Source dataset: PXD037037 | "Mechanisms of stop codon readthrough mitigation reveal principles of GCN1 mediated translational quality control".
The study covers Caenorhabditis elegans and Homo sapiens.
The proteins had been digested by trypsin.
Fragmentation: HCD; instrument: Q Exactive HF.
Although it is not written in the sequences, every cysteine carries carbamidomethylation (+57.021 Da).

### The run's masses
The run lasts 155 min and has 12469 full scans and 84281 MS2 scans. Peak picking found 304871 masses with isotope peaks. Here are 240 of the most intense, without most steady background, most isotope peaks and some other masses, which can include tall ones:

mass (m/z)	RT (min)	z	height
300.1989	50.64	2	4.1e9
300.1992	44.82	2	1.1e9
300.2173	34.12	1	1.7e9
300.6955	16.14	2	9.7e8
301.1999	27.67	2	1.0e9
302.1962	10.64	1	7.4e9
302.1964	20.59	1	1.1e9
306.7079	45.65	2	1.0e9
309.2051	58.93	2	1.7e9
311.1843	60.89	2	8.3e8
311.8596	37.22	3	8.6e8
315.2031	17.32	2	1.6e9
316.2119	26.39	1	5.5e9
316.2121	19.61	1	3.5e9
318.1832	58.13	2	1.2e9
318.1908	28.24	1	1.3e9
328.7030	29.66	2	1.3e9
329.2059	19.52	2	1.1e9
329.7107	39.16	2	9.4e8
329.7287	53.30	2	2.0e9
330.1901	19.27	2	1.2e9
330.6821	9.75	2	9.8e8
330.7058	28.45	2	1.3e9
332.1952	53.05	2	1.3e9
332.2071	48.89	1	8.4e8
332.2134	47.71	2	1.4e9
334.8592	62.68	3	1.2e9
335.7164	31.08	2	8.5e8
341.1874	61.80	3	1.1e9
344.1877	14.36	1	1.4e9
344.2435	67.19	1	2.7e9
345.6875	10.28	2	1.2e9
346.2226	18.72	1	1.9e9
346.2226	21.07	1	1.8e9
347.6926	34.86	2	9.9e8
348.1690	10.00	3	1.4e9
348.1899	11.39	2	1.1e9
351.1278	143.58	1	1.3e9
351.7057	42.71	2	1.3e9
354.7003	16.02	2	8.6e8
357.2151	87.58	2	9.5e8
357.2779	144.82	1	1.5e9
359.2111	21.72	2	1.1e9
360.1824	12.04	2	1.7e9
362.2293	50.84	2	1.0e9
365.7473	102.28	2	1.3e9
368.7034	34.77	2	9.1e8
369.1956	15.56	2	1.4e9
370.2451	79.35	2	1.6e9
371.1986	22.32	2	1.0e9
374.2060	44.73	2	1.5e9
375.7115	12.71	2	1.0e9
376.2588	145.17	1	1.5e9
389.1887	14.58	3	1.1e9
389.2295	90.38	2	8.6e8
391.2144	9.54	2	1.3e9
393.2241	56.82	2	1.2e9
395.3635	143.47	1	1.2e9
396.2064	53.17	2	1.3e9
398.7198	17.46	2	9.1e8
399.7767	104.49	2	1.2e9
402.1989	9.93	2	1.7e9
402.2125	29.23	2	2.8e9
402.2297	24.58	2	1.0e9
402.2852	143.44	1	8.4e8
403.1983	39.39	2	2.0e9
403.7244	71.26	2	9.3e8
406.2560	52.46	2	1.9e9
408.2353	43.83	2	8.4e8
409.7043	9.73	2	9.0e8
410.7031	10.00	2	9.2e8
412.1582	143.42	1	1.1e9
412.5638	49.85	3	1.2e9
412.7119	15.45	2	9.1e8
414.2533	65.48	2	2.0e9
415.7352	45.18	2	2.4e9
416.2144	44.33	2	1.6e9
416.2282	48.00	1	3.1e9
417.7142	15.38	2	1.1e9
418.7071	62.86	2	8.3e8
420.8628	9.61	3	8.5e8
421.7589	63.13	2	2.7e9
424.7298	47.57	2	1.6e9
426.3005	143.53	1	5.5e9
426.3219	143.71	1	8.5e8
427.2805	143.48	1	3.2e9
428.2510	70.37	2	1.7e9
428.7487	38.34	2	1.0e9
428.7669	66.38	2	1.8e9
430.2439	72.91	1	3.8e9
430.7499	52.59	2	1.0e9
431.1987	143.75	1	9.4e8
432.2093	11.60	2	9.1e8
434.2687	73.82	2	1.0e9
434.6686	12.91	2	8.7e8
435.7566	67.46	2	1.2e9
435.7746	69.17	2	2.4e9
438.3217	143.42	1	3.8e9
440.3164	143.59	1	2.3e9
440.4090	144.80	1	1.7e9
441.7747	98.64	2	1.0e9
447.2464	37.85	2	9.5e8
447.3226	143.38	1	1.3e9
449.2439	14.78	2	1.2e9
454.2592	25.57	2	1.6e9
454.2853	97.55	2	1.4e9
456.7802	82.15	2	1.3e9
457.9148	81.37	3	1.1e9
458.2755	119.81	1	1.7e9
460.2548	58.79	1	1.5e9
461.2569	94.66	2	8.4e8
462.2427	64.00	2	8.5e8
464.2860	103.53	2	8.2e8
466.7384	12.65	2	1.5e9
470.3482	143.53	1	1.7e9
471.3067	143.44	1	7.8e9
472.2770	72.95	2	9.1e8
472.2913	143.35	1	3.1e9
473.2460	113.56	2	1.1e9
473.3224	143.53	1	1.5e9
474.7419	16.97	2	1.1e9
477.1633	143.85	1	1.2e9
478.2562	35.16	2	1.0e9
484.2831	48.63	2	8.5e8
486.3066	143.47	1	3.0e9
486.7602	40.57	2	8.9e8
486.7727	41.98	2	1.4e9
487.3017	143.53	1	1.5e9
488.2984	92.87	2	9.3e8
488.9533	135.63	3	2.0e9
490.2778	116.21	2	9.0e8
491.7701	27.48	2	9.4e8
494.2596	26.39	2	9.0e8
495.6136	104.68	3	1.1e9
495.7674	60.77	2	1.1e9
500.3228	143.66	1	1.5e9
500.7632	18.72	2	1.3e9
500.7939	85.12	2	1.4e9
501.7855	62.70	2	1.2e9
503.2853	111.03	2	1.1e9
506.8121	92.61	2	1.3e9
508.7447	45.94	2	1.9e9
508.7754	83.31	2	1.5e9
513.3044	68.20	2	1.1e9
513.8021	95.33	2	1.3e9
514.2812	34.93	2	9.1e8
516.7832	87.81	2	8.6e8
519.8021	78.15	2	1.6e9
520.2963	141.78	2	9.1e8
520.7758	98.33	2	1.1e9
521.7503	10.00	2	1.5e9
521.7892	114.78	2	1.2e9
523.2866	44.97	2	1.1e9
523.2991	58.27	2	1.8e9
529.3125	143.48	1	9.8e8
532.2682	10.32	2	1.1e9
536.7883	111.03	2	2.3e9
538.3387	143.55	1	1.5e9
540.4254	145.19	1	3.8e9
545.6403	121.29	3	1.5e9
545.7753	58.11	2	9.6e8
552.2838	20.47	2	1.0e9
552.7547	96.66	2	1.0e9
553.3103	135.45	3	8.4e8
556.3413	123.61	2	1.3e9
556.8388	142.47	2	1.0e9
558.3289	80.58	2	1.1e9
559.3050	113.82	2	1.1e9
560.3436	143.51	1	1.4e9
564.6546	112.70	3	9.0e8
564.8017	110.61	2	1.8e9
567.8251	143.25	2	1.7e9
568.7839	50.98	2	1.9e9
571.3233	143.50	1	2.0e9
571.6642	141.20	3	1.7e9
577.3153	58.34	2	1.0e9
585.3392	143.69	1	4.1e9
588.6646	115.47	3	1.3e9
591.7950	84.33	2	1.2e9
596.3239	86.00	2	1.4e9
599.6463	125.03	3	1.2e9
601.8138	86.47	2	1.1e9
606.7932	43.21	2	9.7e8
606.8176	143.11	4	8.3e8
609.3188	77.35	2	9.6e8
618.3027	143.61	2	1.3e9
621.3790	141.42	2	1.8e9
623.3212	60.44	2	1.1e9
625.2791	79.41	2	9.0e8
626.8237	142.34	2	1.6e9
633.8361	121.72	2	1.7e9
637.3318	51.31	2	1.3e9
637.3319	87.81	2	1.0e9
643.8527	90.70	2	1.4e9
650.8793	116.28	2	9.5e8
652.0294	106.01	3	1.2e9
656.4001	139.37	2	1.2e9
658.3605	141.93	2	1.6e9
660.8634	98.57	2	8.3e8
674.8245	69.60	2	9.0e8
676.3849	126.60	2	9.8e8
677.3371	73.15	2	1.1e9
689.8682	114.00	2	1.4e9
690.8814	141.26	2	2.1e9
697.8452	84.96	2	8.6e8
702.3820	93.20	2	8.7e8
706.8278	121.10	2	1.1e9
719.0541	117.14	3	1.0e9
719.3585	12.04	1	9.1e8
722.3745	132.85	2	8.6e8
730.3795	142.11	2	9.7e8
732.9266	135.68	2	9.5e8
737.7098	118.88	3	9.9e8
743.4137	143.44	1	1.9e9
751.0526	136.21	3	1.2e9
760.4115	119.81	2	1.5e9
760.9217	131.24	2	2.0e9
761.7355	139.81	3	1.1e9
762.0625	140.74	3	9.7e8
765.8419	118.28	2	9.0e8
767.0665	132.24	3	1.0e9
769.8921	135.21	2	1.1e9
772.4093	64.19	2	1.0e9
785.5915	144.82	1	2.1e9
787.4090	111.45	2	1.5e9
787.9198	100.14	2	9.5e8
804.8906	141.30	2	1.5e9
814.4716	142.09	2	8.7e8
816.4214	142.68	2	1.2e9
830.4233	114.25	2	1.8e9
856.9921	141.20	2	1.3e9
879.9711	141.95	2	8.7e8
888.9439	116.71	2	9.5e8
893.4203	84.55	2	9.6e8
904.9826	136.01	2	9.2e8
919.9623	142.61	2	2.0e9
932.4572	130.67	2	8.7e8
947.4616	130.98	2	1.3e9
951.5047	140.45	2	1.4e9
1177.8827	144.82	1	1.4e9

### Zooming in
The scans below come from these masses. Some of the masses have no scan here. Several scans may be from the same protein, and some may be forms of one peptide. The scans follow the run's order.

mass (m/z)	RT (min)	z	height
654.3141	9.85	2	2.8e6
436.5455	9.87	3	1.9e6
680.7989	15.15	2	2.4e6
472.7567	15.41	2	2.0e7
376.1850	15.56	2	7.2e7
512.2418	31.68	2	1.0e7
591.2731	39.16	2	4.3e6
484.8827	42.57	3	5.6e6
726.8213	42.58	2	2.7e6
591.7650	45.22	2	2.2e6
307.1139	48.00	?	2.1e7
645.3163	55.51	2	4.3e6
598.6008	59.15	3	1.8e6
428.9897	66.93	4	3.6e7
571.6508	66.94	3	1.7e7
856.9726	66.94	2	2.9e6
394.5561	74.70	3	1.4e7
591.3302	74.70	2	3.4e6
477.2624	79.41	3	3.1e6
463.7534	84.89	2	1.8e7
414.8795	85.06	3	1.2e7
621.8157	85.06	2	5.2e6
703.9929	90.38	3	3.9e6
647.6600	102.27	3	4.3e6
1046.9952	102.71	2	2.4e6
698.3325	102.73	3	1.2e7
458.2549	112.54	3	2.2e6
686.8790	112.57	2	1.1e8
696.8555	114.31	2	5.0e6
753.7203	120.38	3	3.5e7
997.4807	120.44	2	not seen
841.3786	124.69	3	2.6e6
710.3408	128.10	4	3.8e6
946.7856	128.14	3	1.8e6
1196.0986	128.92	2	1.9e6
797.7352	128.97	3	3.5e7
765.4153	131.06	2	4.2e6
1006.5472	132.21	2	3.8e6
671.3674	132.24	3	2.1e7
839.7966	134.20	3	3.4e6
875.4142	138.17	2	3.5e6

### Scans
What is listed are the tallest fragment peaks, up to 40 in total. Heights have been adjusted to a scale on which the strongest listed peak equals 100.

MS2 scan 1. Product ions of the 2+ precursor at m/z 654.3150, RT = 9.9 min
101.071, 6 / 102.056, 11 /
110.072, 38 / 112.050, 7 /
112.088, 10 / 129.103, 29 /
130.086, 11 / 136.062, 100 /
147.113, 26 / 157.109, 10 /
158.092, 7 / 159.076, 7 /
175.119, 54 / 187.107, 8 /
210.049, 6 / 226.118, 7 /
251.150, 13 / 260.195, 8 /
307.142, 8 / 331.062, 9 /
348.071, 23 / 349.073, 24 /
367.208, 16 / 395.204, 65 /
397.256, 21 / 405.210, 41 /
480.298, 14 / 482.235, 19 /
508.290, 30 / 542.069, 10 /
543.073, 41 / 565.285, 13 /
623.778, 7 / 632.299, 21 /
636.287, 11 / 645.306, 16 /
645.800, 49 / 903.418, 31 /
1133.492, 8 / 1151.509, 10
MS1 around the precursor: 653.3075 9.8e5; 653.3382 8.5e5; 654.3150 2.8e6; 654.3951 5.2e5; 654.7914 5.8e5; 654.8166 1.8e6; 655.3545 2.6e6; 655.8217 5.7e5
Peptide call: RAEAATTSDTER
ID confidence: probable
Next best: none found
Ion assignments: 175.119 = y1; 405.210 = y3; 1151.509 = y11; 903.418 = b9; 157.109 = y1-H2O; 158.092 = y1-NH3; 482.235 = b5-NH3; 645.306 = prec-H2O++; 645.800 = prec-NH3++; 102.056 = imm E; 112.088 = imm R-NH3

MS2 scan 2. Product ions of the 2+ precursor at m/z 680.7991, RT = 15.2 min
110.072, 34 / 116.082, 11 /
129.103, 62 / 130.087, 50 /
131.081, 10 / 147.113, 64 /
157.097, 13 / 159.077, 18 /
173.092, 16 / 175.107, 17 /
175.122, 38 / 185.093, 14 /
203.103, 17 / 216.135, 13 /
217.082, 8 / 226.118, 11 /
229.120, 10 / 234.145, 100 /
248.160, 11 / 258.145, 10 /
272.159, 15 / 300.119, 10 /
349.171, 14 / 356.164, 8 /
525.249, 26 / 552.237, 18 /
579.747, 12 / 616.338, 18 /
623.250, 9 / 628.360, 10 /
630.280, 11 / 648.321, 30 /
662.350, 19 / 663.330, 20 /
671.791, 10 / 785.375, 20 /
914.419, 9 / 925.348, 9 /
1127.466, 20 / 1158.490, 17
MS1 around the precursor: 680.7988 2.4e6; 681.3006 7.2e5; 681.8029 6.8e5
Peptide call: TTDEEHGELDSK
ID confidence: confident
Next best: none found
Ion assignments: 147.113 = y1; 234.145 = y2; 349.171 = y3; 648.321 = y6; 785.375 = y7; 914.419 = y8; 1158.490 = y10; 579.747 = y10++; 630.280 = y11++; 203.103 = b2; 1127.466 = b10; 129.103 = y1-H2O; 130.087 = y1-NH3; 216.135 = y2-H2O; 185.093 = b2-H2O; 300.119 = b3-H2O; 175.107 = a2; 671.791 = prec-H2O++; 217.082 = int(TD); 229.120 = int(LD); 110.072 = imm H

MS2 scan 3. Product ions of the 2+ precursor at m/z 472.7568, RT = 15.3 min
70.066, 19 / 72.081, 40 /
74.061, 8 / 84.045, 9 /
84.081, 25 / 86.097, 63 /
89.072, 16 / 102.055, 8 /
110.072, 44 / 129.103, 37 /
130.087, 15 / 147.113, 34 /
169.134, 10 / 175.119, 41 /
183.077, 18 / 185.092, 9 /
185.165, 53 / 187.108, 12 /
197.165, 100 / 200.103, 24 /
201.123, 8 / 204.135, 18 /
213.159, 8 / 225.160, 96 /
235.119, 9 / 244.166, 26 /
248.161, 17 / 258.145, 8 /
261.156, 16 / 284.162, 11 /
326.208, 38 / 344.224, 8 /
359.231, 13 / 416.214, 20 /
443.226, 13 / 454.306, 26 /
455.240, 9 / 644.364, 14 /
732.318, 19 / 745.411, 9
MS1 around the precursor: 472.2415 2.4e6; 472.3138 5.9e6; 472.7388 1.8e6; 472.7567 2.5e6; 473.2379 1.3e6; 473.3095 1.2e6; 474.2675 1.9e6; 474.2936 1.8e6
Peptide call: QATPLVCR
ID confidence: possible
Next best: PSKDQIEK [unlikely]
Ion assignments (top candidate): 175.119 = y1; 644.364 = y5; 745.411 = y6; 200.103 = b2; 183.077 = b2-NH3; 70.066 = imm P; 72.081 = imm V; 74.061 = imm T; 84.045 = imm Q-NH3; 86.097 = imm L/I

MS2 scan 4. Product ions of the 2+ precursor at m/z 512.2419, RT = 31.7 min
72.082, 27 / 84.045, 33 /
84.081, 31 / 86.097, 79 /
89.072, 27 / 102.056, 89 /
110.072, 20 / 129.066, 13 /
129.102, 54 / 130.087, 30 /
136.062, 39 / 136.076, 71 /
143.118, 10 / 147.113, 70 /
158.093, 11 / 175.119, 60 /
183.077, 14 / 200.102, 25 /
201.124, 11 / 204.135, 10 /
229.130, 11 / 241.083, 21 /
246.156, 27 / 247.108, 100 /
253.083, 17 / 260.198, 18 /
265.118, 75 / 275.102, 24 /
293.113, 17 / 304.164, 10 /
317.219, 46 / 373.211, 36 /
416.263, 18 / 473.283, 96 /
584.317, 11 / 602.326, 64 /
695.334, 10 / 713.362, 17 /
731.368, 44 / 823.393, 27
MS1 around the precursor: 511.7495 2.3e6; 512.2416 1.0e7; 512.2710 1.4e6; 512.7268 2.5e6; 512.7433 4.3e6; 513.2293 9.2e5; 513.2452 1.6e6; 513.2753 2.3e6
Peptide call: EYEEGGIAR
ID confidence: confident
Next best: none found
Ion assignments: 175.119 = y1; 246.156 = y2; 416.263 = y4; 473.283 = y5; 602.326 = y6; 731.368 = y7; 293.113 = b2; 158.093 = y1-NH3; 229.130 = y2-NH3; 584.317 = y6-H2O; 713.362 = y7-H2O; 275.102 = b2-H2O; 102.056 = a1; 265.118 = a2; 84.045 = imm E-H2O; 86.097 = imm L/I; 136.076 = imm Y

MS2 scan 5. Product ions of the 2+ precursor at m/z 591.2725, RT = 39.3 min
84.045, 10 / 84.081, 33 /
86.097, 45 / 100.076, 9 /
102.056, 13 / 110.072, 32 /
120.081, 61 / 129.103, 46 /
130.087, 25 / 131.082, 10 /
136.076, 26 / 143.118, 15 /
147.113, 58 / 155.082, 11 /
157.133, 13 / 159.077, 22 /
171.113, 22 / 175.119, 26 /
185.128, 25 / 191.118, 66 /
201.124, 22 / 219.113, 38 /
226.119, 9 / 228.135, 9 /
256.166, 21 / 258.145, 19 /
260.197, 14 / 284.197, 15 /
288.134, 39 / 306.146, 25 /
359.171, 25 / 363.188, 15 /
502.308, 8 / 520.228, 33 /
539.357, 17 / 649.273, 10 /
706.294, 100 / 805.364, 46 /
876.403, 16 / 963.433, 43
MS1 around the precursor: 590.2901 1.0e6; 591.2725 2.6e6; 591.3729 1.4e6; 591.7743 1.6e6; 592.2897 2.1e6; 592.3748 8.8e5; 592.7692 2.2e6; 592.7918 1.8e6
Peptide call: AFSAVGEGCQR
ID confidence: confident
Next best: none found
Ion assignments: 175.119 = y1; 520.228 = y4; 649.273 = y5; 706.294 = y6; 805.364 = y7; 876.403 = y8; 963.433 = y9; 219.113 = b2; 306.146 = b3; 288.134 = b3-H2O; 359.171 = b4-H2O; 191.118 = a2; 131.082 = int(SA-CO); 143.118 = int(AV-CO); 159.077 = int(SA); 171.113 = int(AV); 228.135 = int(AVG); 258.145 = int(SAV); 84.045 = imm E-H2O; 102.056 = imm E; 120.081 = imm F

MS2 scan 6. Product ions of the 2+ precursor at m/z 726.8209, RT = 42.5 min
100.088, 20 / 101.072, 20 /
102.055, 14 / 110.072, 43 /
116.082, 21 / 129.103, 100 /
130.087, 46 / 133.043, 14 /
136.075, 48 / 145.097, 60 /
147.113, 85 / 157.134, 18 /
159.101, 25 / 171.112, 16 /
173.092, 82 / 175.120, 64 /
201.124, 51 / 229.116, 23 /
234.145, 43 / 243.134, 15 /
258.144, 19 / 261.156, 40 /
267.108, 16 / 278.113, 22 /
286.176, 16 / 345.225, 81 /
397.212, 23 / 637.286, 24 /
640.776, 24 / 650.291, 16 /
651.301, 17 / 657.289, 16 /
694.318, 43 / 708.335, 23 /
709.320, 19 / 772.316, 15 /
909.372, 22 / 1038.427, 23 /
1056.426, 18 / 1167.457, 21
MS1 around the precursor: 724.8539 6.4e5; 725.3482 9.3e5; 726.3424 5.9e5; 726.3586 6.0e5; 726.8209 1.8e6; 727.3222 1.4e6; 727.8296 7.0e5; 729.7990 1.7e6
Peptide call: TALEEHDMEYSK
ID confidence: confident
Next best: none found
Ion assignments: 147.113 = y1; 234.145 = y2; 397.212 = y3; 657.289 = y5; 772.316 = y6; 909.372 = y7; 1038.427 = y8; 1167.457 = y9; 640.776 = y10++; 173.092 = b2; 286.176 = b3; 1056.426 = b9; 129.103 = y1-H2O; 130.087 = y1-NH3; 145.097 = a2; 243.134 = int(LE); 267.108 = int(EH); 102.055 = imm E; 110.072 = imm H; 136.075 = imm Y

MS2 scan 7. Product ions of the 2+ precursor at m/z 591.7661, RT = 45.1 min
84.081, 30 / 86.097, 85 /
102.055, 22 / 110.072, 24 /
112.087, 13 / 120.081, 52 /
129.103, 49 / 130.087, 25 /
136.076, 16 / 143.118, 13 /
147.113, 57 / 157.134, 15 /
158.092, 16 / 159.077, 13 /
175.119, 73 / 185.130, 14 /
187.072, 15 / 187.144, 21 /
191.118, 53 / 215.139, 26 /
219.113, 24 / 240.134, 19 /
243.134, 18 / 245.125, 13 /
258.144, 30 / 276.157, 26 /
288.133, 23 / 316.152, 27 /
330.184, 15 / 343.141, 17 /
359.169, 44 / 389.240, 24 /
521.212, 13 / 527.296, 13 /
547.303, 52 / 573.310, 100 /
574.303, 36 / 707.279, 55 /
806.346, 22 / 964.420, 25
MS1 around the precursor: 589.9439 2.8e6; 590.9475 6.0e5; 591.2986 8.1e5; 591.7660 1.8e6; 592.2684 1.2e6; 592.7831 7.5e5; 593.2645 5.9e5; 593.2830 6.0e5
Compared with scan 5, the neutral mass is about 0.99 Da heavier. Recurring here: scan 5's b2 and y1. Shifted by that mass: that scan's y4 to 521.212, y6 to 707.279, y7 to 806.346, y9 to 964.420.
Peptide call: AFSAVGEGCQ(deam)R
ID confidence: confident
Next best: none found
Ion assignments: 175.119 = y1; 521.212 = y4; 707.279 = y6; 806.346 = y7; 964.420 = y9; 219.113 = b2; 158.092 = y1-NH3; 288.133 = b3-H2O; 359.169 = b4-H2O; 191.118 = a2; 240.134 = int(SAV-H2O); 258.144 = int(SAV); 102.055 = imm E; 112.087 = imm R-NH3; 120.081 = imm F

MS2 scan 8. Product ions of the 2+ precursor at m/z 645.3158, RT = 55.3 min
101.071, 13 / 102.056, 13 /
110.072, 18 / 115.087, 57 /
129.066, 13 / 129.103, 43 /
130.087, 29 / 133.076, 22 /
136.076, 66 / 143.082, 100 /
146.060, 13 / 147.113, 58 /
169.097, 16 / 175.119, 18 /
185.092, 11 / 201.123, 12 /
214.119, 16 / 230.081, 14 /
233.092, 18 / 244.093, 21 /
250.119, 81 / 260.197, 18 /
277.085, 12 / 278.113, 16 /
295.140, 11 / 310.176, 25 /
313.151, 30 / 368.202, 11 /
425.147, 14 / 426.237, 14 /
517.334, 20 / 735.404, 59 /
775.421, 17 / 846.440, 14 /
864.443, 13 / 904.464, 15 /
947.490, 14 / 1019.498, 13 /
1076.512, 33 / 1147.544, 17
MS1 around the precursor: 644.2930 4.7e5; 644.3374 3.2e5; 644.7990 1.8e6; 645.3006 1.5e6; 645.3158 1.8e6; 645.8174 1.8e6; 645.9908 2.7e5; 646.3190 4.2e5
Peptide call: AAAGDEEEGSLLK
ID confidence: confident
Next best: none found
Ion assignments: 147.113 = y1; 260.197 = y2; 517.334 = y5; 775.421 = y7; 904.464 = y8; 1019.498 = y9; 1076.512 = y10; 1147.544 = y11; 143.082 = b2; 214.119 = b3; 129.103 = y1-H2O; 130.087 = y1-NH3; 115.087 = a2; 244.093 = int(AGD); 102.056 = imm E

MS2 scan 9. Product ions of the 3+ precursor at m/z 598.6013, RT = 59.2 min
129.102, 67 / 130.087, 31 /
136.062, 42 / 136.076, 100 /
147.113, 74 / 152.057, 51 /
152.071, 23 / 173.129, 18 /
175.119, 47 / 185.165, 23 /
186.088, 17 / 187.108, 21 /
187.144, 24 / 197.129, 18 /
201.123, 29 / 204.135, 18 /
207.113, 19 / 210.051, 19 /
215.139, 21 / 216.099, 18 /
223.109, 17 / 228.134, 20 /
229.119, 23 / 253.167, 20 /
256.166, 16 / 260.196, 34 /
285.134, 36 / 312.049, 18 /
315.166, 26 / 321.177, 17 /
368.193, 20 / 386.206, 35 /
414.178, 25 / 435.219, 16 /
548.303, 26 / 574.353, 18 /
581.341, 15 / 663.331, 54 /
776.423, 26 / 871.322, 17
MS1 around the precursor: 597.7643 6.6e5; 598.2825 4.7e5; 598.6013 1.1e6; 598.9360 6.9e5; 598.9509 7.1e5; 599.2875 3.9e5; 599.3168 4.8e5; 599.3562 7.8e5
Peptide call: FHESADDSEIDLNSSK
ID confidence: confident
Next best: none found
Ion assignments: 147.113 = y1; 321.177 = y3; 435.219 = y4; 548.303 = y5; 663.331 = y6; 776.423 = y7; 285.134 = b2; 414.178 = b3; 129.102 = y1-H2O; 130.087 = y1-NH3; 871.322 = b8-H2O; 315.166 = int(LNS)

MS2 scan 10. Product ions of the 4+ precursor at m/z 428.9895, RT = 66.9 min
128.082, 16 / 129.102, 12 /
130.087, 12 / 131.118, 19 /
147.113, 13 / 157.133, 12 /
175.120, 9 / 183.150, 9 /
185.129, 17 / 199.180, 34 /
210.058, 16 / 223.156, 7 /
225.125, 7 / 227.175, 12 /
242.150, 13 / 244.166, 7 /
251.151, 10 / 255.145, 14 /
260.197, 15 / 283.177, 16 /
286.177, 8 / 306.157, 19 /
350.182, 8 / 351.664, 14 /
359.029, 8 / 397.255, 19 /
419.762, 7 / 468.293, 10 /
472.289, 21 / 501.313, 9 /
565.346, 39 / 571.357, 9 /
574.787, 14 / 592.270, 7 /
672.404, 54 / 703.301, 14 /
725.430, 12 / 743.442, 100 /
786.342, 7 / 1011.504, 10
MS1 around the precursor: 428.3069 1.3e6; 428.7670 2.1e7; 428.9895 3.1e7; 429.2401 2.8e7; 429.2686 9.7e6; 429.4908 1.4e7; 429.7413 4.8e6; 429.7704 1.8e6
Peptide call: ILQPIHEDTTPAHLK
ID confidence: confident
Next best: none found
Ion assignments: 147.113 = y1; 260.197 = y2; 397.255 = y3; 468.293 = y4; 565.346 = y5; 283.177 = y5++; 1011.504 = y9; 574.787 = y10++; 227.175 = b2; 129.102 = y1-H2O; 130.087 = y1-NH3; 199.180 = a2; 306.157 = int(PAH); 592.270 = int(PIHED)

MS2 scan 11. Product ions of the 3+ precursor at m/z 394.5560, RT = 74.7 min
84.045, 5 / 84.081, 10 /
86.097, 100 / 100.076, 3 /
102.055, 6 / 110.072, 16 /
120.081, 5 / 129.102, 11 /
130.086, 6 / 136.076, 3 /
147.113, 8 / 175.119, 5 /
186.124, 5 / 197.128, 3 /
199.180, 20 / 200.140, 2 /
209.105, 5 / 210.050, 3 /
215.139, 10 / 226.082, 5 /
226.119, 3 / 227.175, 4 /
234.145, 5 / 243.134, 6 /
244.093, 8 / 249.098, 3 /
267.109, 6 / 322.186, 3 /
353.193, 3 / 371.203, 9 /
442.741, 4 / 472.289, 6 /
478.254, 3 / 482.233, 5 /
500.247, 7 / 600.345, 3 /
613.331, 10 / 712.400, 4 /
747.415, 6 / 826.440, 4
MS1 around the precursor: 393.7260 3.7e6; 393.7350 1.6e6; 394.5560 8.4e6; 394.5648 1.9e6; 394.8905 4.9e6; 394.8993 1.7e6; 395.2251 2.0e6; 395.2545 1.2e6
Peptide call: LLENVLEHSK
ID confidence: confident
Next best: none found
Ion assignments: 147.113 = y1; 234.145 = y2; 371.203 = y3; 500.247 = y4; 613.331 = y5; 712.400 = y6; 826.440 = y7; 227.175 = b2; 129.102 = y1-H2O; 130.086 = y1-NH3; 353.193 = y3-H2O; 482.233 = y4-H2O; 199.180 = a2; 215.139 = int(LE-CO); 226.082 = int(EN-H2O); 243.134 = int(LE); 244.093 = int(EN); 249.098 = int(EH-H2O); 267.109 = int(EH); 84.045 = imm E-H2O; 84.081 = imm K-NH3; 86.097 = imm L/I; 102.055 = imm E; 110.072 = imm H

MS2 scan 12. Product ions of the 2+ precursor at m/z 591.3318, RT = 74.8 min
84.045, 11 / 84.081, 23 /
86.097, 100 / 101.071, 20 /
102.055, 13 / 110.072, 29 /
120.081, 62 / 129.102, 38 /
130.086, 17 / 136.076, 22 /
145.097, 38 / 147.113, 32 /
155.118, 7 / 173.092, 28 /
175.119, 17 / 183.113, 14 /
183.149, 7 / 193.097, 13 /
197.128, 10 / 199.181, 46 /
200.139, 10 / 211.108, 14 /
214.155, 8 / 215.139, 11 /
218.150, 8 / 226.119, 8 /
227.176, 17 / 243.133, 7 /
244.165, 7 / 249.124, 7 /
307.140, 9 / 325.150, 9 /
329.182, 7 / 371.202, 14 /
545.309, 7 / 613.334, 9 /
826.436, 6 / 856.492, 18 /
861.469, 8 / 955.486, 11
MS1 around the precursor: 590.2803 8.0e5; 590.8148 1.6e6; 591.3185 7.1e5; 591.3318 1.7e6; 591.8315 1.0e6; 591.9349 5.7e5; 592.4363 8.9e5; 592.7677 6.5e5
Same neutral mass as scan 11, at another charge and at about the same time. The peaks in common include scan 11's b2, y1, y3, y5 and y7.
Peptide call: LLENVLEHSK
ID confidence: confident
Next best: none found
Ion assignments: 147.113 = y1; 371.202 = y3; 613.334 = y5; 826.436 = y7; 955.486 = y8; 227.176 = b2; 129.102 = y1-H2O; 130.086 = y1-NH3; 199.181 = a2; 84.045 = imm E-H2O; 84.081 = imm K-NH3; 86.097 = imm L/I; 102.055 = imm E; 110.072 = imm H

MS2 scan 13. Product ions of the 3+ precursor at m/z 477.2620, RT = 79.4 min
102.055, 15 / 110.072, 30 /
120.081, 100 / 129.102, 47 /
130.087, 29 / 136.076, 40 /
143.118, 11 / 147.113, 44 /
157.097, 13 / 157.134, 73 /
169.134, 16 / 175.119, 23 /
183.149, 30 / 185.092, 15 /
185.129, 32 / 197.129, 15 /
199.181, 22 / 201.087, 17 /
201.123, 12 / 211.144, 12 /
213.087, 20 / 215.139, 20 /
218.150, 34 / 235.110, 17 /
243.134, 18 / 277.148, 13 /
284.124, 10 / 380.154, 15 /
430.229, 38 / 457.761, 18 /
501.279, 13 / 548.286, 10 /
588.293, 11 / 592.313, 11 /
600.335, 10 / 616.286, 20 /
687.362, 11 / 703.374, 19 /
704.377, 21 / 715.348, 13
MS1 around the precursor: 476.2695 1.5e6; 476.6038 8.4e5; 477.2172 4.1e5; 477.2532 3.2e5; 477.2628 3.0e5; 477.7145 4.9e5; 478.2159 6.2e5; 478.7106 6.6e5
Peptide call: IADQSPLIVQM(ox)AK
ID confidence: probable
Next best: none found
Ion assignments: 147.113 = y1; 218.150 = y2; 592.313 = y5; 185.129 = b2; 129.102 = y1-H2O; 130.087 = y1-NH3; 201.123 = y2-NH3; 157.134 = a2

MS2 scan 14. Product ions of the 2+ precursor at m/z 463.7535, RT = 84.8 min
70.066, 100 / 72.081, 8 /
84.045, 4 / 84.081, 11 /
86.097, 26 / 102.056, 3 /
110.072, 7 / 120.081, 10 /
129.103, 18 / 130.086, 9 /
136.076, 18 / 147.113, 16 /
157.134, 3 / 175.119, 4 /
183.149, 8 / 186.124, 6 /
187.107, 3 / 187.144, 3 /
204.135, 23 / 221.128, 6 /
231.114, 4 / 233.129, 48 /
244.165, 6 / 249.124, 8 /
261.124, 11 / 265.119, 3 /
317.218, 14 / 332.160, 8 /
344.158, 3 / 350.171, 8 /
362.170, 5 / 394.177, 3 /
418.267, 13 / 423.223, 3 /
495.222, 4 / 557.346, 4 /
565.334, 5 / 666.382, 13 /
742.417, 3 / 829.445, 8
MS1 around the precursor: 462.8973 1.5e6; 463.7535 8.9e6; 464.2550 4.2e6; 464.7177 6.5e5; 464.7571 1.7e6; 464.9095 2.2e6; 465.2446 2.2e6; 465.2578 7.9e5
Peptide call: PYTFTLGK
ID confidence: confident
Next best: none found
Ion assignments: 147.113 = y1; 204.135 = y2; 317.218 = y3; 418.267 = y4; 565.334 = y5; 666.382 = y6; 829.445 = y7; 261.124 = b2; 362.170 = b3; 129.103 = y1-H2O; 130.086 = y1-NH3; 186.124 = y2-H2O; 187.107 = y2-NH3; 344.158 = b3-H2O; 233.129 = a2; 221.128 = int(TF-CO); 231.114 = int(TF-H2O); 249.124 = int(TF); 265.119 = int(YT); 332.160 = int(TFT-H2O); 350.171 = int(TFT); 70.066 = imm P; 84.081 = imm K-NH3; 86.097 = imm L/I; 120.081 = imm F; 136.076 = imm Y

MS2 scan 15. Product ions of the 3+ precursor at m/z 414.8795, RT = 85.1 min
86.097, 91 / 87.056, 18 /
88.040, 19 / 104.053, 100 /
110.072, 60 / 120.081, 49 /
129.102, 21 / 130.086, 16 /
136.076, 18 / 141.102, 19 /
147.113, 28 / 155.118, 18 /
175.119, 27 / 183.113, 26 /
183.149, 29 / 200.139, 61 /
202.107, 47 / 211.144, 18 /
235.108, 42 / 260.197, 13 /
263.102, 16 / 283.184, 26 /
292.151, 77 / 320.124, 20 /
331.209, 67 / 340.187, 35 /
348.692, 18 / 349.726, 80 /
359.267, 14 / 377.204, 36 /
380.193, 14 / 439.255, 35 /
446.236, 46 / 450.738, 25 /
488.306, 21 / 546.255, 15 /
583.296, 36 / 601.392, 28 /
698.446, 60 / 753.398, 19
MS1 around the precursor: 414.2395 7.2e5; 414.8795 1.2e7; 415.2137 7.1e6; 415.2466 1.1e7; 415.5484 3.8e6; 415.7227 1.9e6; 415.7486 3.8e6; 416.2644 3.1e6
Peptide call: NLDFGLHDGVR
ID confidence: confident
Next best: none found
Ion assignments: 175.119 = y1; 331.209 = y3; 446.236 = y4; 583.296 = y5; 292.151 = y5++; 348.692 = y6++; 753.398 = y7; 377.204 = y7++; 450.738 = y8++; 87.056 = a1; 200.139 = a2; 235.108 = int(DF-CO); 263.102 = int(DF); 320.124 = int(DFG); 86.097 = imm L/I; 88.040 = imm D; 110.072 = imm H; 120.081 = imm F

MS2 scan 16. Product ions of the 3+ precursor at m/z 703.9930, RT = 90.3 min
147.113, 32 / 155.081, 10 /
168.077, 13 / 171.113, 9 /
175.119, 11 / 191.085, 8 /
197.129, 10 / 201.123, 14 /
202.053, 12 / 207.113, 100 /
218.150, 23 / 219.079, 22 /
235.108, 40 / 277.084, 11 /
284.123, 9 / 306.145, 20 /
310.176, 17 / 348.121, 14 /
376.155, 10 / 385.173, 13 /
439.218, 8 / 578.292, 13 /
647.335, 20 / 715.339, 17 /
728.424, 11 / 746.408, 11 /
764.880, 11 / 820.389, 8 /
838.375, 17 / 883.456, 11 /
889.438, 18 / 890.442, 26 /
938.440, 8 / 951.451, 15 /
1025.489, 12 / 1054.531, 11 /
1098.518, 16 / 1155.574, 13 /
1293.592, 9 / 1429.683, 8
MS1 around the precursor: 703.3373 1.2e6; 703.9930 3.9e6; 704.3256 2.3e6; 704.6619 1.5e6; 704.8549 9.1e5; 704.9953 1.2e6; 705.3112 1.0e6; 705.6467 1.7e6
Peptide call: unidentified

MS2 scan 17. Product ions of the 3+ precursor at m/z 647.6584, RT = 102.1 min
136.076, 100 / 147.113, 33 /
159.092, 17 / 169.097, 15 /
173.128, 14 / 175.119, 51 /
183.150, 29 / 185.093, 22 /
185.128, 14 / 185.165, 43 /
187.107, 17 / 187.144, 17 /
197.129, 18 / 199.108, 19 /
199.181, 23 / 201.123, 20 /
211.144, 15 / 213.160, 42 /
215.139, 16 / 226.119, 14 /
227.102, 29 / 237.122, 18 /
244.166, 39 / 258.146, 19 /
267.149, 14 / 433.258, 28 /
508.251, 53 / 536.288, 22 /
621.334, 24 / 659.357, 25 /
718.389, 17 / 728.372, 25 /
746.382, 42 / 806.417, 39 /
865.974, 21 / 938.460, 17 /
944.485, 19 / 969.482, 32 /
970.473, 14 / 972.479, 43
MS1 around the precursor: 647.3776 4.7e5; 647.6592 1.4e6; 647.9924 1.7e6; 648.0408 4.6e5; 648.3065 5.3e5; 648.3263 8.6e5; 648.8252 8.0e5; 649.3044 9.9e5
Peptide call: RLYPESPEYGQLGFER
ID confidence: confident
Next best: none found
Ion assignments: 175.119 = y1; 226.119 = y3++; 508.251 = y4; 621.334 = y5; 806.417 = y7; 969.482 = y8; 433.258 = b3; 659.357 = b5; 746.382 = b6; 972.479 = b8; 728.372 = b6-H2O; 718.389 = a6; 944.485 = a8; 185.093 = int(SP); 199.108 = int(PE-CO); 227.102 = int(PE); 136.076 = imm Y

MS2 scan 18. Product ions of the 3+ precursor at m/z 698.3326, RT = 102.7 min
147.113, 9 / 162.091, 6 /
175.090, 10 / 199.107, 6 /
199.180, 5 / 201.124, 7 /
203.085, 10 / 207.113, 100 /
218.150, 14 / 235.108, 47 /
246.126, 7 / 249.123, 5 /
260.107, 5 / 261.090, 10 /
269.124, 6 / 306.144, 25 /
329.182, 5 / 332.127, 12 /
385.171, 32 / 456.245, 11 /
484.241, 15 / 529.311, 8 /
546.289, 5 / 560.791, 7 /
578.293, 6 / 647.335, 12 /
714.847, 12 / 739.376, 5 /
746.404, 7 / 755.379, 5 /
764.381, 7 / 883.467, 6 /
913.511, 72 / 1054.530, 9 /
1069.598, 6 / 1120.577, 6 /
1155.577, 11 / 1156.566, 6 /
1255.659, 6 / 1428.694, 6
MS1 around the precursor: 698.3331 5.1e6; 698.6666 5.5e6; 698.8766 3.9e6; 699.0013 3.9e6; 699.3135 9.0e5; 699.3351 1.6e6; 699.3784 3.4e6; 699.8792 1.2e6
Peptide call: SFAMEVCLTGNHVTAQEAK
ID confidence: confident
Next best: none found
Ion assignments: 147.113 = y1; 218.150 = y2; 546.289 = y5; 647.335 = y6; 746.404 = y7; 883.467 = y8; 1054.530 = y10; 1155.577 = y11; 578.293 = y11++; 1428.694 = y13; 714.847 = y13++; 764.381 = y14++; 235.108 = b2; 306.144 = b3; 201.124 = y2-NH3; 329.182 = y3-H2O; 755.379 = y14-H2O++; 207.113 = a2; 175.090 = int(AM-CO); 203.085 = int(AM); 260.107 = int(VC); 261.090 = int(ME); 332.127 = int(AME)

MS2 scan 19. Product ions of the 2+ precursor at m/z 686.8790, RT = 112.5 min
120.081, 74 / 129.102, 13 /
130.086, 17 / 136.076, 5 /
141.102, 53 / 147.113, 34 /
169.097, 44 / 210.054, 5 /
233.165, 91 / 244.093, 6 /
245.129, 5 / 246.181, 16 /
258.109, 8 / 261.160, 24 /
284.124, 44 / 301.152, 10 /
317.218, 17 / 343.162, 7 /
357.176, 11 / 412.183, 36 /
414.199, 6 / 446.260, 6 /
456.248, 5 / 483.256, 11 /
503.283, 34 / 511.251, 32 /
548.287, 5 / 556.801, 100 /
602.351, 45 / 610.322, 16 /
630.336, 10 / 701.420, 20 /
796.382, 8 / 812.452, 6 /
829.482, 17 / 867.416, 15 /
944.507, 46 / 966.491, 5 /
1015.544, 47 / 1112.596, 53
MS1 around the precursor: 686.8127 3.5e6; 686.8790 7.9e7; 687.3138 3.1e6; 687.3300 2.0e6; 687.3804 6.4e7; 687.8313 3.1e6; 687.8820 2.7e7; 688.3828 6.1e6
Peptide call: IFPADQVVGEAVK
ID confidence: confident
Next best: none found
Ion assignments: 147.113 = y1; 246.181 = y2; 317.218 = y3; 446.260 = y4; 503.283 = y5; 602.351 = y6; 701.420 = y7; 829.482 = y8; 944.507 = y9; 1015.544 = y10; 1112.596 = y11; 556.801 = y11++; 630.336 = y12++; 261.160 = b2; 129.102 = y1-H2O; 130.086 = y1-NH3; 812.452 = y8-NH3; 548.287 = y11-NH3++; 233.165 = a2; 141.102 = int(PA-CO); 169.097 = int(PA); 244.093 = int(DQ); 245.129 = int(FP); 258.109 = int(GEA); 284.124 = int(PAD); 343.162 = int(DQV); 357.176 = int(VGEA); 412.183 = int(PADQ); 414.199 = int(ADQV); 511.251 = int(PADQV); 610.322 = int(PADQVV); 120.081 = imm F

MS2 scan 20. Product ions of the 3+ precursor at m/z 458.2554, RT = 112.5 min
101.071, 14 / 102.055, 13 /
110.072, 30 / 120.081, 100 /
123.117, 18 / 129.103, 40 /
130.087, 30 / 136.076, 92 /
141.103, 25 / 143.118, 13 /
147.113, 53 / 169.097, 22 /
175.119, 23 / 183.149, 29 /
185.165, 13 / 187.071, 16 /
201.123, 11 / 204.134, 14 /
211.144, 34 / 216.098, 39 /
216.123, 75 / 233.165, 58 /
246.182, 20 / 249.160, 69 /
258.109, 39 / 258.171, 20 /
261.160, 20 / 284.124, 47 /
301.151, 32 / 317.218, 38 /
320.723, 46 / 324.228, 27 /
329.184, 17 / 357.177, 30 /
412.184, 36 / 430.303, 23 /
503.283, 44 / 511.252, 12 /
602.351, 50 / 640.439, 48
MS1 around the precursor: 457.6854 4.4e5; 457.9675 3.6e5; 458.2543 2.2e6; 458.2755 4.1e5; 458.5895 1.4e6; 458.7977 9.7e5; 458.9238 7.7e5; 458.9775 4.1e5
The same neutral mass as scan 19, at another charge and at about the same time. Shared peaks include scan 19's b2, y1, y2, y3, y5 and y6.
Peptide call: IFPADQVVGEAVK
ID confidence: confident
Next best: none found
Ion assignments: 147.113 = y1; 246.182 = y2; 317.218 = y3; 503.283 = y5; 602.351 = y6; 261.160 = b2; 129.103 = y1-H2O; 130.087 = y1-NH3; 233.165 = a2; 258.109 = int(GEA); 284.124 = int(PAD); 357.177 = int(VGEA); 412.184 = int(PADQ); 511.252 = int(PADQV); 101.071 = imm Q; 102.055 = imm E; 120.081 = imm F

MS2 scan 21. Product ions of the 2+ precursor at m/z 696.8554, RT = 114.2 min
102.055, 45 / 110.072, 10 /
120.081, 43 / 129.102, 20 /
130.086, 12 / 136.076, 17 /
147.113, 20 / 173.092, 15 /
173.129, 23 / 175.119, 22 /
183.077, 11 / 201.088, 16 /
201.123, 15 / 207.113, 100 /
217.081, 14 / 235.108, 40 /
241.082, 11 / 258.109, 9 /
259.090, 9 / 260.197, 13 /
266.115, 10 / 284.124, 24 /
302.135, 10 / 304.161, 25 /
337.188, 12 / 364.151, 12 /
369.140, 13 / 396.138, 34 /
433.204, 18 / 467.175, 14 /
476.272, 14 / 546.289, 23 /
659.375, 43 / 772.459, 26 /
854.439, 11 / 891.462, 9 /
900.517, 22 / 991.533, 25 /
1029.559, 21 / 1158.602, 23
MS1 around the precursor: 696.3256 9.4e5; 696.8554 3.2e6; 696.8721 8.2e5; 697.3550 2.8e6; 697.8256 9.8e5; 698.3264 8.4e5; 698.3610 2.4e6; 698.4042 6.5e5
Peptide call: SFEEQILLEER
ID confidence: confident
Next best: none found
Ion assignments: 175.119 = y1; 304.161 = y2; 433.204 = y3; 546.289 = y4; 659.375 = y5; 772.459 = y6; 900.517 = y7; 1029.559 = y8; 1158.602 = y9; 235.108 = b2; 364.151 = b3; 207.113 = a2; 258.109 = int(EQ); 102.055 = imm E; 120.081 = imm F

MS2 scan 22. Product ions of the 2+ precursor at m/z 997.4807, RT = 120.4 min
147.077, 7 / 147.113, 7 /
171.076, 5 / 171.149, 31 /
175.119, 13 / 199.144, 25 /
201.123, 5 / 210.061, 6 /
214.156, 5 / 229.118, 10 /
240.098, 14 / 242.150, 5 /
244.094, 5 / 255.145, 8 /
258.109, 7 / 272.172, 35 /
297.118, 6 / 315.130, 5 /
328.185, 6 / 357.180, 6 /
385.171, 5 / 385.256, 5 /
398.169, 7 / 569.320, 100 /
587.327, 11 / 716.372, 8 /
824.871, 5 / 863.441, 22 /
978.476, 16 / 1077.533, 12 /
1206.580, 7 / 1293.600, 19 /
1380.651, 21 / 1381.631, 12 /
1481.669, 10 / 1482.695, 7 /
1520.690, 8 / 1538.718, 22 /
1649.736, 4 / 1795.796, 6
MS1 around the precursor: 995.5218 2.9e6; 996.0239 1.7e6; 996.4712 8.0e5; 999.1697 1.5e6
Peptide call: VVEQGTSSEVDFEW(ox)IPR
ID confidence: probable
Next best: none found
Ion assignments: 175.119 = y1; 272.172 = y2; 385.256 = y3; 587.327 = y4; 716.372 = y5; 863.441 = y6; 978.476 = y7; 1077.533 = y8; 1206.580 = y9; 1293.600 = y10; 1380.651 = y11; 1481.669 = y12; 1538.718 = y13; 1795.796 = y15; 199.144 = b2; 328.185 = b3; 255.145 = y2-NH3; 569.320 = y4-H2O; 1520.690 = y13-H2O; 1649.736 = y14-NH3; 824.871 = y14-H2O++; 171.149 = a2; 201.123 = int(VE-CO); 229.118 = int(VE); 240.098 = int(EQ-H2O); 258.109 = int(EQ); 297.118 = int(EQG-H2O); 315.130 = int(EQG)

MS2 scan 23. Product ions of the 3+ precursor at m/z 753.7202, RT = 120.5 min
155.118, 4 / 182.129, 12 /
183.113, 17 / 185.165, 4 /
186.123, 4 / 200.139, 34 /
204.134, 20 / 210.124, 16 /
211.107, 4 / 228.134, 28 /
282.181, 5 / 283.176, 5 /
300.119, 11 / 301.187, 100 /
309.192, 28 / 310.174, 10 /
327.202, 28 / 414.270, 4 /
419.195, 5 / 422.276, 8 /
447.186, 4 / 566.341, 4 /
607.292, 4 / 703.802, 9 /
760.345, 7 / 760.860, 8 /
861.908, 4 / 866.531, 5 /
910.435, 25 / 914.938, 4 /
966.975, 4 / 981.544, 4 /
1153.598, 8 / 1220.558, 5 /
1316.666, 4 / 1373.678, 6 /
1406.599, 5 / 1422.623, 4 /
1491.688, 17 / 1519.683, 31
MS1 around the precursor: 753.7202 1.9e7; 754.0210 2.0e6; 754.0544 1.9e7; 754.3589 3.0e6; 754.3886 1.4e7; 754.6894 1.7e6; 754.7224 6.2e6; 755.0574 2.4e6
Peptide call: QVVIPSDFGYGDDGRAPAIPGK
ID confidence: confident
Next best: none found
Ion assignments: 204.134 = y2; 301.187 = y3; 414.270 = y4; 981.544 = y10; 1153.598 = y12; 1316.666 = y13; 1373.678 = y14; 861.908 = y17++; 910.435 = y18++; 966.975 = y19++; 228.134 = b2; 327.202 = b3; 186.123 = y2-H2O; 283.176 = y3-H2O; 210.124 = b2-H2O; 211.107 = b2-NH3; 309.192 = b3-H2O; 310.174 = b3-NH3; 422.276 = b4-H2O; 200.139 = a2; 282.181 = int(PAI); 300.119 = int(PSD); 447.186 = int(PSDF)

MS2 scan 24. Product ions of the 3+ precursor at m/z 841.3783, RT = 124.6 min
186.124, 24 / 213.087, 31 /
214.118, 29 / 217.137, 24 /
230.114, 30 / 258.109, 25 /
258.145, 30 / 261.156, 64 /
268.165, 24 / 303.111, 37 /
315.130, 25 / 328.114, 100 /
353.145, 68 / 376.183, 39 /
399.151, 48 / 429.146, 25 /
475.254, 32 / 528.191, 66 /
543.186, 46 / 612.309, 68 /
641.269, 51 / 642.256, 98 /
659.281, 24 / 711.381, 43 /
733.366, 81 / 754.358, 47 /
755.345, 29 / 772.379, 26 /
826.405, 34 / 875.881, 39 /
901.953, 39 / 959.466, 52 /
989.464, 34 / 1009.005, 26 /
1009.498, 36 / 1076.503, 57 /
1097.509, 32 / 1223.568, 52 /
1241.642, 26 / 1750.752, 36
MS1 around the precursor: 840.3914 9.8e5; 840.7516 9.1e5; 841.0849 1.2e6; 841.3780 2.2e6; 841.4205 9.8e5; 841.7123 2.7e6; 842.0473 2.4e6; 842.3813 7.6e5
Peptide call: QEGMNVIPDDAEFSYDVHVDNK
ID confidence: confident
Next best: none found
Ion assignments: 261.156 = y2; 376.183 = y3; 475.254 = y4; 612.309 = y5; 711.381 = y6; 826.405 = y7; 989.464 = y8; 1076.503 = y9; 1223.568 = y10; 1750.752 = y15; 875.881 = y15++; 258.109 = b2; 315.130 = b3; 659.281 = b6; 429.146 = b4-NH3; 543.186 = b5-NH3; 641.269 = b6-H2O; 642.256 = b6-NH3; 754.358 = b7-H2O; 755.345 = b7-NH3; 230.114 = a2; 186.124 = int(NV-CO); 213.087 = int(PD); 214.118 = int(NV); 303.111 = int(GMN); 328.114 = int(PDD); 399.151 = int(PDDA); 528.191 = int(PDDAE)

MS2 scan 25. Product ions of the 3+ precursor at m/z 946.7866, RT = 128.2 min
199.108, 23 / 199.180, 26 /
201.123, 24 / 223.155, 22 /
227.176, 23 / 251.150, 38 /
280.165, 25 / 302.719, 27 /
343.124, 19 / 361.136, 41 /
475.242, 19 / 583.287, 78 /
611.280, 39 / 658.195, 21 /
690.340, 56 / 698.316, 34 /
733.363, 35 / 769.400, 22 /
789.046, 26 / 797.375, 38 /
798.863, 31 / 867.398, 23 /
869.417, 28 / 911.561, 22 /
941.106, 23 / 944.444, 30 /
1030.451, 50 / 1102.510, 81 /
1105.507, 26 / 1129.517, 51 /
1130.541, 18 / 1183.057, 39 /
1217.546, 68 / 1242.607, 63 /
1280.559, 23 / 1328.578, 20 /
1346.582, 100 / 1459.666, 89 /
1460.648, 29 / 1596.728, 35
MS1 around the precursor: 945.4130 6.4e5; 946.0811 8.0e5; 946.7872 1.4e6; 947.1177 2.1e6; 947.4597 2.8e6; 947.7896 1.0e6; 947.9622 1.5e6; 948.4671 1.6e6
Peptide call: SGDTIHQQYVLHLEDGTFVDSSFSR
ID confidence: confident
Next best: none found
Ion assignments: 583.287 = y5; 698.316 = y6; 797.375 = y7; 944.444 = y8; 1102.510 = y10; 1217.546 = y11; 1346.582 = y12; 1459.666 = y13; 1596.728 = y14; 798.863 = y14++; 1183.057 = y20++; 361.136 = b4; 611.280 = b6; 867.398 = b8; 1030.451 = b9; 1129.517 = b10; 1242.607 = b11; 690.340 = b12++; 1328.578 = y12-H2O; 343.124 = b4-H2O; 941.106 = prec-NH3+++; 223.155 = int(IH-CO); 251.150 = int(IH)

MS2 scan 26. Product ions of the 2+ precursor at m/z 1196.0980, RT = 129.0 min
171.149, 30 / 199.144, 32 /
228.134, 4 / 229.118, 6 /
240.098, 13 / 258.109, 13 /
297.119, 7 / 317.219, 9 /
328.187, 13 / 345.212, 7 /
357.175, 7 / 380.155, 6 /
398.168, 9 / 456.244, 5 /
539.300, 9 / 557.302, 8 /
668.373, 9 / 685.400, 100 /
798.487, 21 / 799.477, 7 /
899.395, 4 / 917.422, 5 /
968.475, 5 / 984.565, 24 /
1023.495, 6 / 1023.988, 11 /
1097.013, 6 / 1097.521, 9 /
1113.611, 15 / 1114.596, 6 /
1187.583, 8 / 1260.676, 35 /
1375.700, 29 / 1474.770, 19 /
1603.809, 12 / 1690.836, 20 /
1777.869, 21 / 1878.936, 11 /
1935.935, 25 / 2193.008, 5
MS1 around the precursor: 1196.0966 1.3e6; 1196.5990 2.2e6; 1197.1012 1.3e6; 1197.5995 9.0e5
Compared with scan 22, this peptide measures about 397.23 Da heavier. Shared peaks include that scan's b2 and b3. Moved by the same mass: scan 22's y4 to 984.565 (y8 here), y5 to 1113.611 (y9 here), y6 to 1260.676 (y10 here), y7 to 1375.700 (y11 here), y8 to 1474.770 (y12 here).
Peptide call: VVEQGTSSEVDFEWIPRDAVK
ID confidence: confident
Next best: none found
Ion assignments: 317.219 = y3; 685.400 = y6; 798.487 = y7; 984.565 = y8; 1113.611 = y9; 1260.676 = y10; 1375.700 = y11; 1474.770 = y12; 1603.809 = y13; 1690.836 = y14; 1777.869 = y15; 1878.936 = y16; 1935.935 = y17; 968.475 = y17++; 1097.013 = y19++; 199.144 = b2; 328.187 = b3; 456.244 = b4; 917.422 = b9; 668.373 = y6-NH3; 1023.495 = y18-H2O++; 1023.988 = y18-NH3++; 171.149 = a2; 1187.583 = prec-NH3++; 229.118 = int(VE); 240.098 = int(EQ-H2O); 258.109 = int(EQ); 357.175 = int(VEQ); 1097.521 = y19++ isotope

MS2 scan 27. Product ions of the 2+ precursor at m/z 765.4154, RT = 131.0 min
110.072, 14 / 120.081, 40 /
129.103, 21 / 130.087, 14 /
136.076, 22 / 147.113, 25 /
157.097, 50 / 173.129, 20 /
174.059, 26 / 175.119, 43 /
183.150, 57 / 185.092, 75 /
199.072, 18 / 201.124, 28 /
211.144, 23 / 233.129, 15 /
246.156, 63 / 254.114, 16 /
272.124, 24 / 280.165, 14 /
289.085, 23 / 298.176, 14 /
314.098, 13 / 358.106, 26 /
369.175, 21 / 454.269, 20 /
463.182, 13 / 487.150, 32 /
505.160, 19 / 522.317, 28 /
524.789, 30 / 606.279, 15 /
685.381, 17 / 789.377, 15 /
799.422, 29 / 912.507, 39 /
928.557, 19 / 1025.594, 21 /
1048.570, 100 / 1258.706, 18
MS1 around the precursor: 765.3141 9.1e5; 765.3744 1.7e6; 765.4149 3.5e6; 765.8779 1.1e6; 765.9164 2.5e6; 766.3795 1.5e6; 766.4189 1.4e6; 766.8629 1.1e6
Peptide call: SPSPIPYSDVNLLK
ID confidence: probable
Next best: none found
Ion assignments: 147.113 = y1; 1048.570 = y9; 524.789 = y9++; 1258.706 = y11; 185.092 = b2; 272.124 = b3; 369.175 = b4; 129.103 = y1-H2O; 130.087 = y1-NH3; 254.114 = b3-H2O; 157.097 = a2; 280.165 = int(SPI-H2O); 298.176 = int(SPI); 463.182 = int(PYSD); 136.076 = imm Y

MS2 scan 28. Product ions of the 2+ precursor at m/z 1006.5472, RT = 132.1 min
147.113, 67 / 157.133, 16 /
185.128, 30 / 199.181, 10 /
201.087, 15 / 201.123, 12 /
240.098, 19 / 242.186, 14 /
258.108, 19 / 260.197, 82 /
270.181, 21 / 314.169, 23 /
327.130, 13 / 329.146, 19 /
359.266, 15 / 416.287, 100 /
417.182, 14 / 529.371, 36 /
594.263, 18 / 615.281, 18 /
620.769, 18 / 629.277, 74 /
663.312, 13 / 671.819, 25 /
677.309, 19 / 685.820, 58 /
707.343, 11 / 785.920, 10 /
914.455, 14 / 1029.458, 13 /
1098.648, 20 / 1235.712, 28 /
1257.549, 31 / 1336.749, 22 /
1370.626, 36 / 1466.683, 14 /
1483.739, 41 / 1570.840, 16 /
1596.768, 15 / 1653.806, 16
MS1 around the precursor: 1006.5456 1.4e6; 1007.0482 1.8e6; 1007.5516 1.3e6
Peptide call: IAEQSFTHDNNLLIGVIK
ID confidence: confident
Next best: none found
Ion assignments: 147.113 = y1; 260.197 = y2; 359.266 = y3; 416.287 = y4; 529.371 = y5; 1098.648 = y10; 1235.712 = y11; 1336.749 = y12; 1570.840 = y14; 785.920 = y14++; 185.128 = b2; 314.169 = b3; 1029.458 = b9; 1257.549 = b11; 629.277 = b11++; 1370.626 = b12; 685.820 = b12++; 1653.806 = b15; 242.186 = y2-H2O; 620.769 = b11-NH3++; 677.309 = b12-NH3++; 1466.683 = b13-NH3; 157.133 = a2; 201.087 = int(AE); 240.098 = int(EQ-H2O); 258.108 = int(EQ); 270.181 = int(IGV); 329.146 = int(AEQ)

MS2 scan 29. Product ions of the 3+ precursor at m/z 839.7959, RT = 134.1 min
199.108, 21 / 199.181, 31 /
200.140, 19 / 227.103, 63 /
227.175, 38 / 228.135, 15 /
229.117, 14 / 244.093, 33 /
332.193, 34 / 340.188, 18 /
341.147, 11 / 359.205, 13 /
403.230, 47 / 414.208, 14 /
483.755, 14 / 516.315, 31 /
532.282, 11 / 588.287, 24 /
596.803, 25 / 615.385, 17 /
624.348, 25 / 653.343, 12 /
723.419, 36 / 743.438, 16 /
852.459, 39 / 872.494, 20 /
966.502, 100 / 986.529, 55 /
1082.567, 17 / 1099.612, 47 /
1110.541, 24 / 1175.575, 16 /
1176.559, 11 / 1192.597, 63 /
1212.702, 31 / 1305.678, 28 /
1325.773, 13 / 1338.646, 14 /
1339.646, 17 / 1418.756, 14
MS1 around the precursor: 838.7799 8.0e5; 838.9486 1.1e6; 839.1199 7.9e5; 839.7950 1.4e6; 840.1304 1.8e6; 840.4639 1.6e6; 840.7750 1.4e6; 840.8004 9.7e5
Peptide call: REQPIVENPEIIINEQVIAGQK
ID confidence: confident
Next best: none found
Ion assignments: 332.193 = y3; 403.230 = y4; 516.315 = y5; 615.385 = y6; 743.438 = y7; 872.494 = y8; 986.529 = y9; 1099.612 = y10; 1212.702 = y11; 1325.773 = y12; 414.208 = b3; 624.348 = b5; 723.419 = b6; 852.459 = b7; 966.502 = b8; 483.755 = b8++; 532.282 = b9++; 1192.597 = b10; 596.803 = b10++; 1305.678 = b11; 653.343 = b11++; 1418.756 = b12; 1175.575 = b10-NH3; 588.287 = b10-NH3++; 199.108 = int(PE-CO); 199.181 = int(II-CO); 200.140 = int(IN-CO); 227.103 = int(PE); 227.175 = int(II); 228.135 = int(IN); 229.117 = int(VE); 244.093 = int(EN); 340.188 = int(PEI); 341.147 = int(ENP)

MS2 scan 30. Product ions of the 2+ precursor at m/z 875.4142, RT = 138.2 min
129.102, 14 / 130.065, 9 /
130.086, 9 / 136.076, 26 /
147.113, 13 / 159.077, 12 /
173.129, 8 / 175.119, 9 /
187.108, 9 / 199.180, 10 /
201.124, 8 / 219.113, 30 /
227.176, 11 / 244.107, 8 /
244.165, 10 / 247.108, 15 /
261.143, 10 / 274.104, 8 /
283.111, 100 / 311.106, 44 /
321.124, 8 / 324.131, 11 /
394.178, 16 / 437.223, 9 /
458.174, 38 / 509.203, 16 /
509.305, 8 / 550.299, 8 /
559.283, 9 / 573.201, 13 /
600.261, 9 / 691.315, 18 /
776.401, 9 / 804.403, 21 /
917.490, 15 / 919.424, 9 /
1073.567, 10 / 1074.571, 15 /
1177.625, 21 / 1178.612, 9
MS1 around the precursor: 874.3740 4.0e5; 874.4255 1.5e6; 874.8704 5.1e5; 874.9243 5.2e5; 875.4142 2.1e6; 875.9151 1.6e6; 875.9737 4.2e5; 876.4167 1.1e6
Peptide call: M(ox)YFDPNGVGEHIILE
ID confidence: probable
Next best: none found
Ion assignments: 261.143 = y2; 1177.625 = y11; 311.106 = b2; 458.174 = b3; 573.201 = b4; 247.108 = b2-CH4SO; 394.178 = b3-CH4SO; 509.203 = b4-CH4SO; 283.111 = a2; 324.131 = int(GEH); 136.076 = imm Y

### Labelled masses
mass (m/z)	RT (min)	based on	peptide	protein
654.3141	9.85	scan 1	RAEAATTSDTER	luc-7l3
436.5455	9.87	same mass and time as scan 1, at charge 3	RAEAATTSDTER	luc-7l3
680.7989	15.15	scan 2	TTDEEHGELDSK	B0280.9
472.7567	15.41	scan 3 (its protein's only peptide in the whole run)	QATPLVCR (uncertain)	sel-5, if the peptide is right (rests on one peptide)
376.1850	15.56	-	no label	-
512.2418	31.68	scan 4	EYEEGGIAR	arx-2
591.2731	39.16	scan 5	AFSAVGEGCQR	imb-3
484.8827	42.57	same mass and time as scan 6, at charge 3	TALEEHDMEYSK	mrpl-20
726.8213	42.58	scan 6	TALEEHDMEYSK	mrpl-20
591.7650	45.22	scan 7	AFSAVGEGCQ(deam)R	imb-3
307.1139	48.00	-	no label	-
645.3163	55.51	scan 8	AAAGDEEEGSLLK	B0280.9
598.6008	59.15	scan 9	FHESADDSEIDLNSSK	sun-1
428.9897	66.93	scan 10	ILQPIHEDTTPAHLK	K Homology domain-containing protein (Q8MXD9)
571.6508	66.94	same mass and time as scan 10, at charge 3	ILQPIHEDTTPAHLK	K Homology domain-containing protein (Q8MXD9)
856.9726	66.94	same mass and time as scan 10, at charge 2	ILQPIHEDTTPAHLK	K Homology domain-containing protein (Q8MXD9)
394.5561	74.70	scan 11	LLENVLEHSK	sun-1
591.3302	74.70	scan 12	LLENVLEHSK	sun-1
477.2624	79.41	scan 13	IADQSPLIVQM(ox)AK	ech-6
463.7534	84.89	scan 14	PYTFTLGK	fkb-5
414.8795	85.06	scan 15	NLDFGLHDGVR	imb-3
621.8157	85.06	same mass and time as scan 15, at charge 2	NLDFGLHDGVR	imb-3
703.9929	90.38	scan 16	no label	-
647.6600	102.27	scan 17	RLYPESPEYGQLGFER	luc-7l3
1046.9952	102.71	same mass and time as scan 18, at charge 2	SFAMEVCLTGNHVTAQEAK	ech-6
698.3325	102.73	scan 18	SFAMEVCLTGNHVTAQEAK	ech-6
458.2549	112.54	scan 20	IFPADQVVGEAVK	ech-6
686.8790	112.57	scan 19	IFPADQVVGEAVK	ech-6
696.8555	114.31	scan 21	SFEEQILLEER	eak-7
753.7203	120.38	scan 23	QVVIPSDFGYGDDGRAPAIPGK	fkb-5
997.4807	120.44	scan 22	VVEQGTSSEVDFEW(ox)IPR	trap-1
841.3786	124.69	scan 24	QEGMNVIPDDAEFSYDVHVDNK	mrpl-20
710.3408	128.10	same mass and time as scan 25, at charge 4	SGDTIHQQYVLHLEDGTFVDSSFSR	fkb-5
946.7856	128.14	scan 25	SGDTIHQQYVLHLEDGTFVDSSFSR	fkb-5
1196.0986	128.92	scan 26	VVEQGTSSEVDFEWIPRDAVK	trap-1
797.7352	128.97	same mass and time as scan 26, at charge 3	VVEQGTSSEVDFEWIPRDAVK	trap-1
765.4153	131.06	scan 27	SPSPIPYSDVNLLK	mans-3
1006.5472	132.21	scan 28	IAEQSFTHDNNLLIGVIK	TransThyretin-Related family domain (A4UVL1)
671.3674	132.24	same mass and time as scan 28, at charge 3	IAEQSFTHDNNLLIGVIK	TransThyretin-Related family domain (A4UVL1)
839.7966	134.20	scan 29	REQPIVENPEIIINEQVIAGQK	mans-3
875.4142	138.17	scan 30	M(ox)YFDPNGVGEHIILE	TransThyretin-Related family domain (A4UVL1)

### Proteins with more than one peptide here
- Scans 1 and 17: 2 peptides of Luc7-like protein 3 (luc-7l3, Q8ITY5). These scans cover residues 70-85 and 264-275 of its 319 residues.
- Scans 2 and 8: 2 peptides of U3 small nucleolar RNA-associated protein 18 homolog (B0280.9, P42000). These scans cover residues 41-52 and 75-87 of its 429 residues.
- Scans 5, 7 and 15: 2 peptides of Importin N-terminal domain-containing protein (imb-3, Q9N5V3). These scans cover residues 378-388 and 700-710 of its 1092 residues.
- Scans 6 and 24: 2 peptides of Mitochondrial Ribosomal Protein, Large (mrpl-20, Q9NAG2). These scans cover residues 85-96 and 137-158 of its 191 residues.
- Scans 9, 11 and 12: 2 peptides of Sun domain-containing protein 1 (sun-1, Q20924). These scans cover residues 55-70 and 187-196 of its 473 residues.
- Scans 13, 18, 19 and 20: 3 peptides of Probable enoyl-CoA hydratase, mitochondrial (ech-6, P34559). These scans cover residues 184-202, 210-222 and 227-239 of its 288 residues.
- Scans 14, 23 and 25: 3 peptides of peptidylprolyl isomerase (fkb-5, Q95Q60). These scans cover residues 111-118, 206-230 and 261-282 of its 300 residues.
- Scans 22 and 26: 2 peptides of Translocon-associated protein subunit alpha (trap-1, Q95XT5). These scans cover residues 215-235 of its 257 residues.
- Scans 27 and 29: 2 peptides of alpha-1,2-Mannosidase (mans-3, Q22120). These scans cover residues 67-88 and 256-269 of its 584 residues.
- Scans 28 and 30: 2 peptides of TransThyretin-Related family domain (CELE_D1086.17, A4UVL1). These scans cover residues 150-167 and 212-226 of its 226 residues.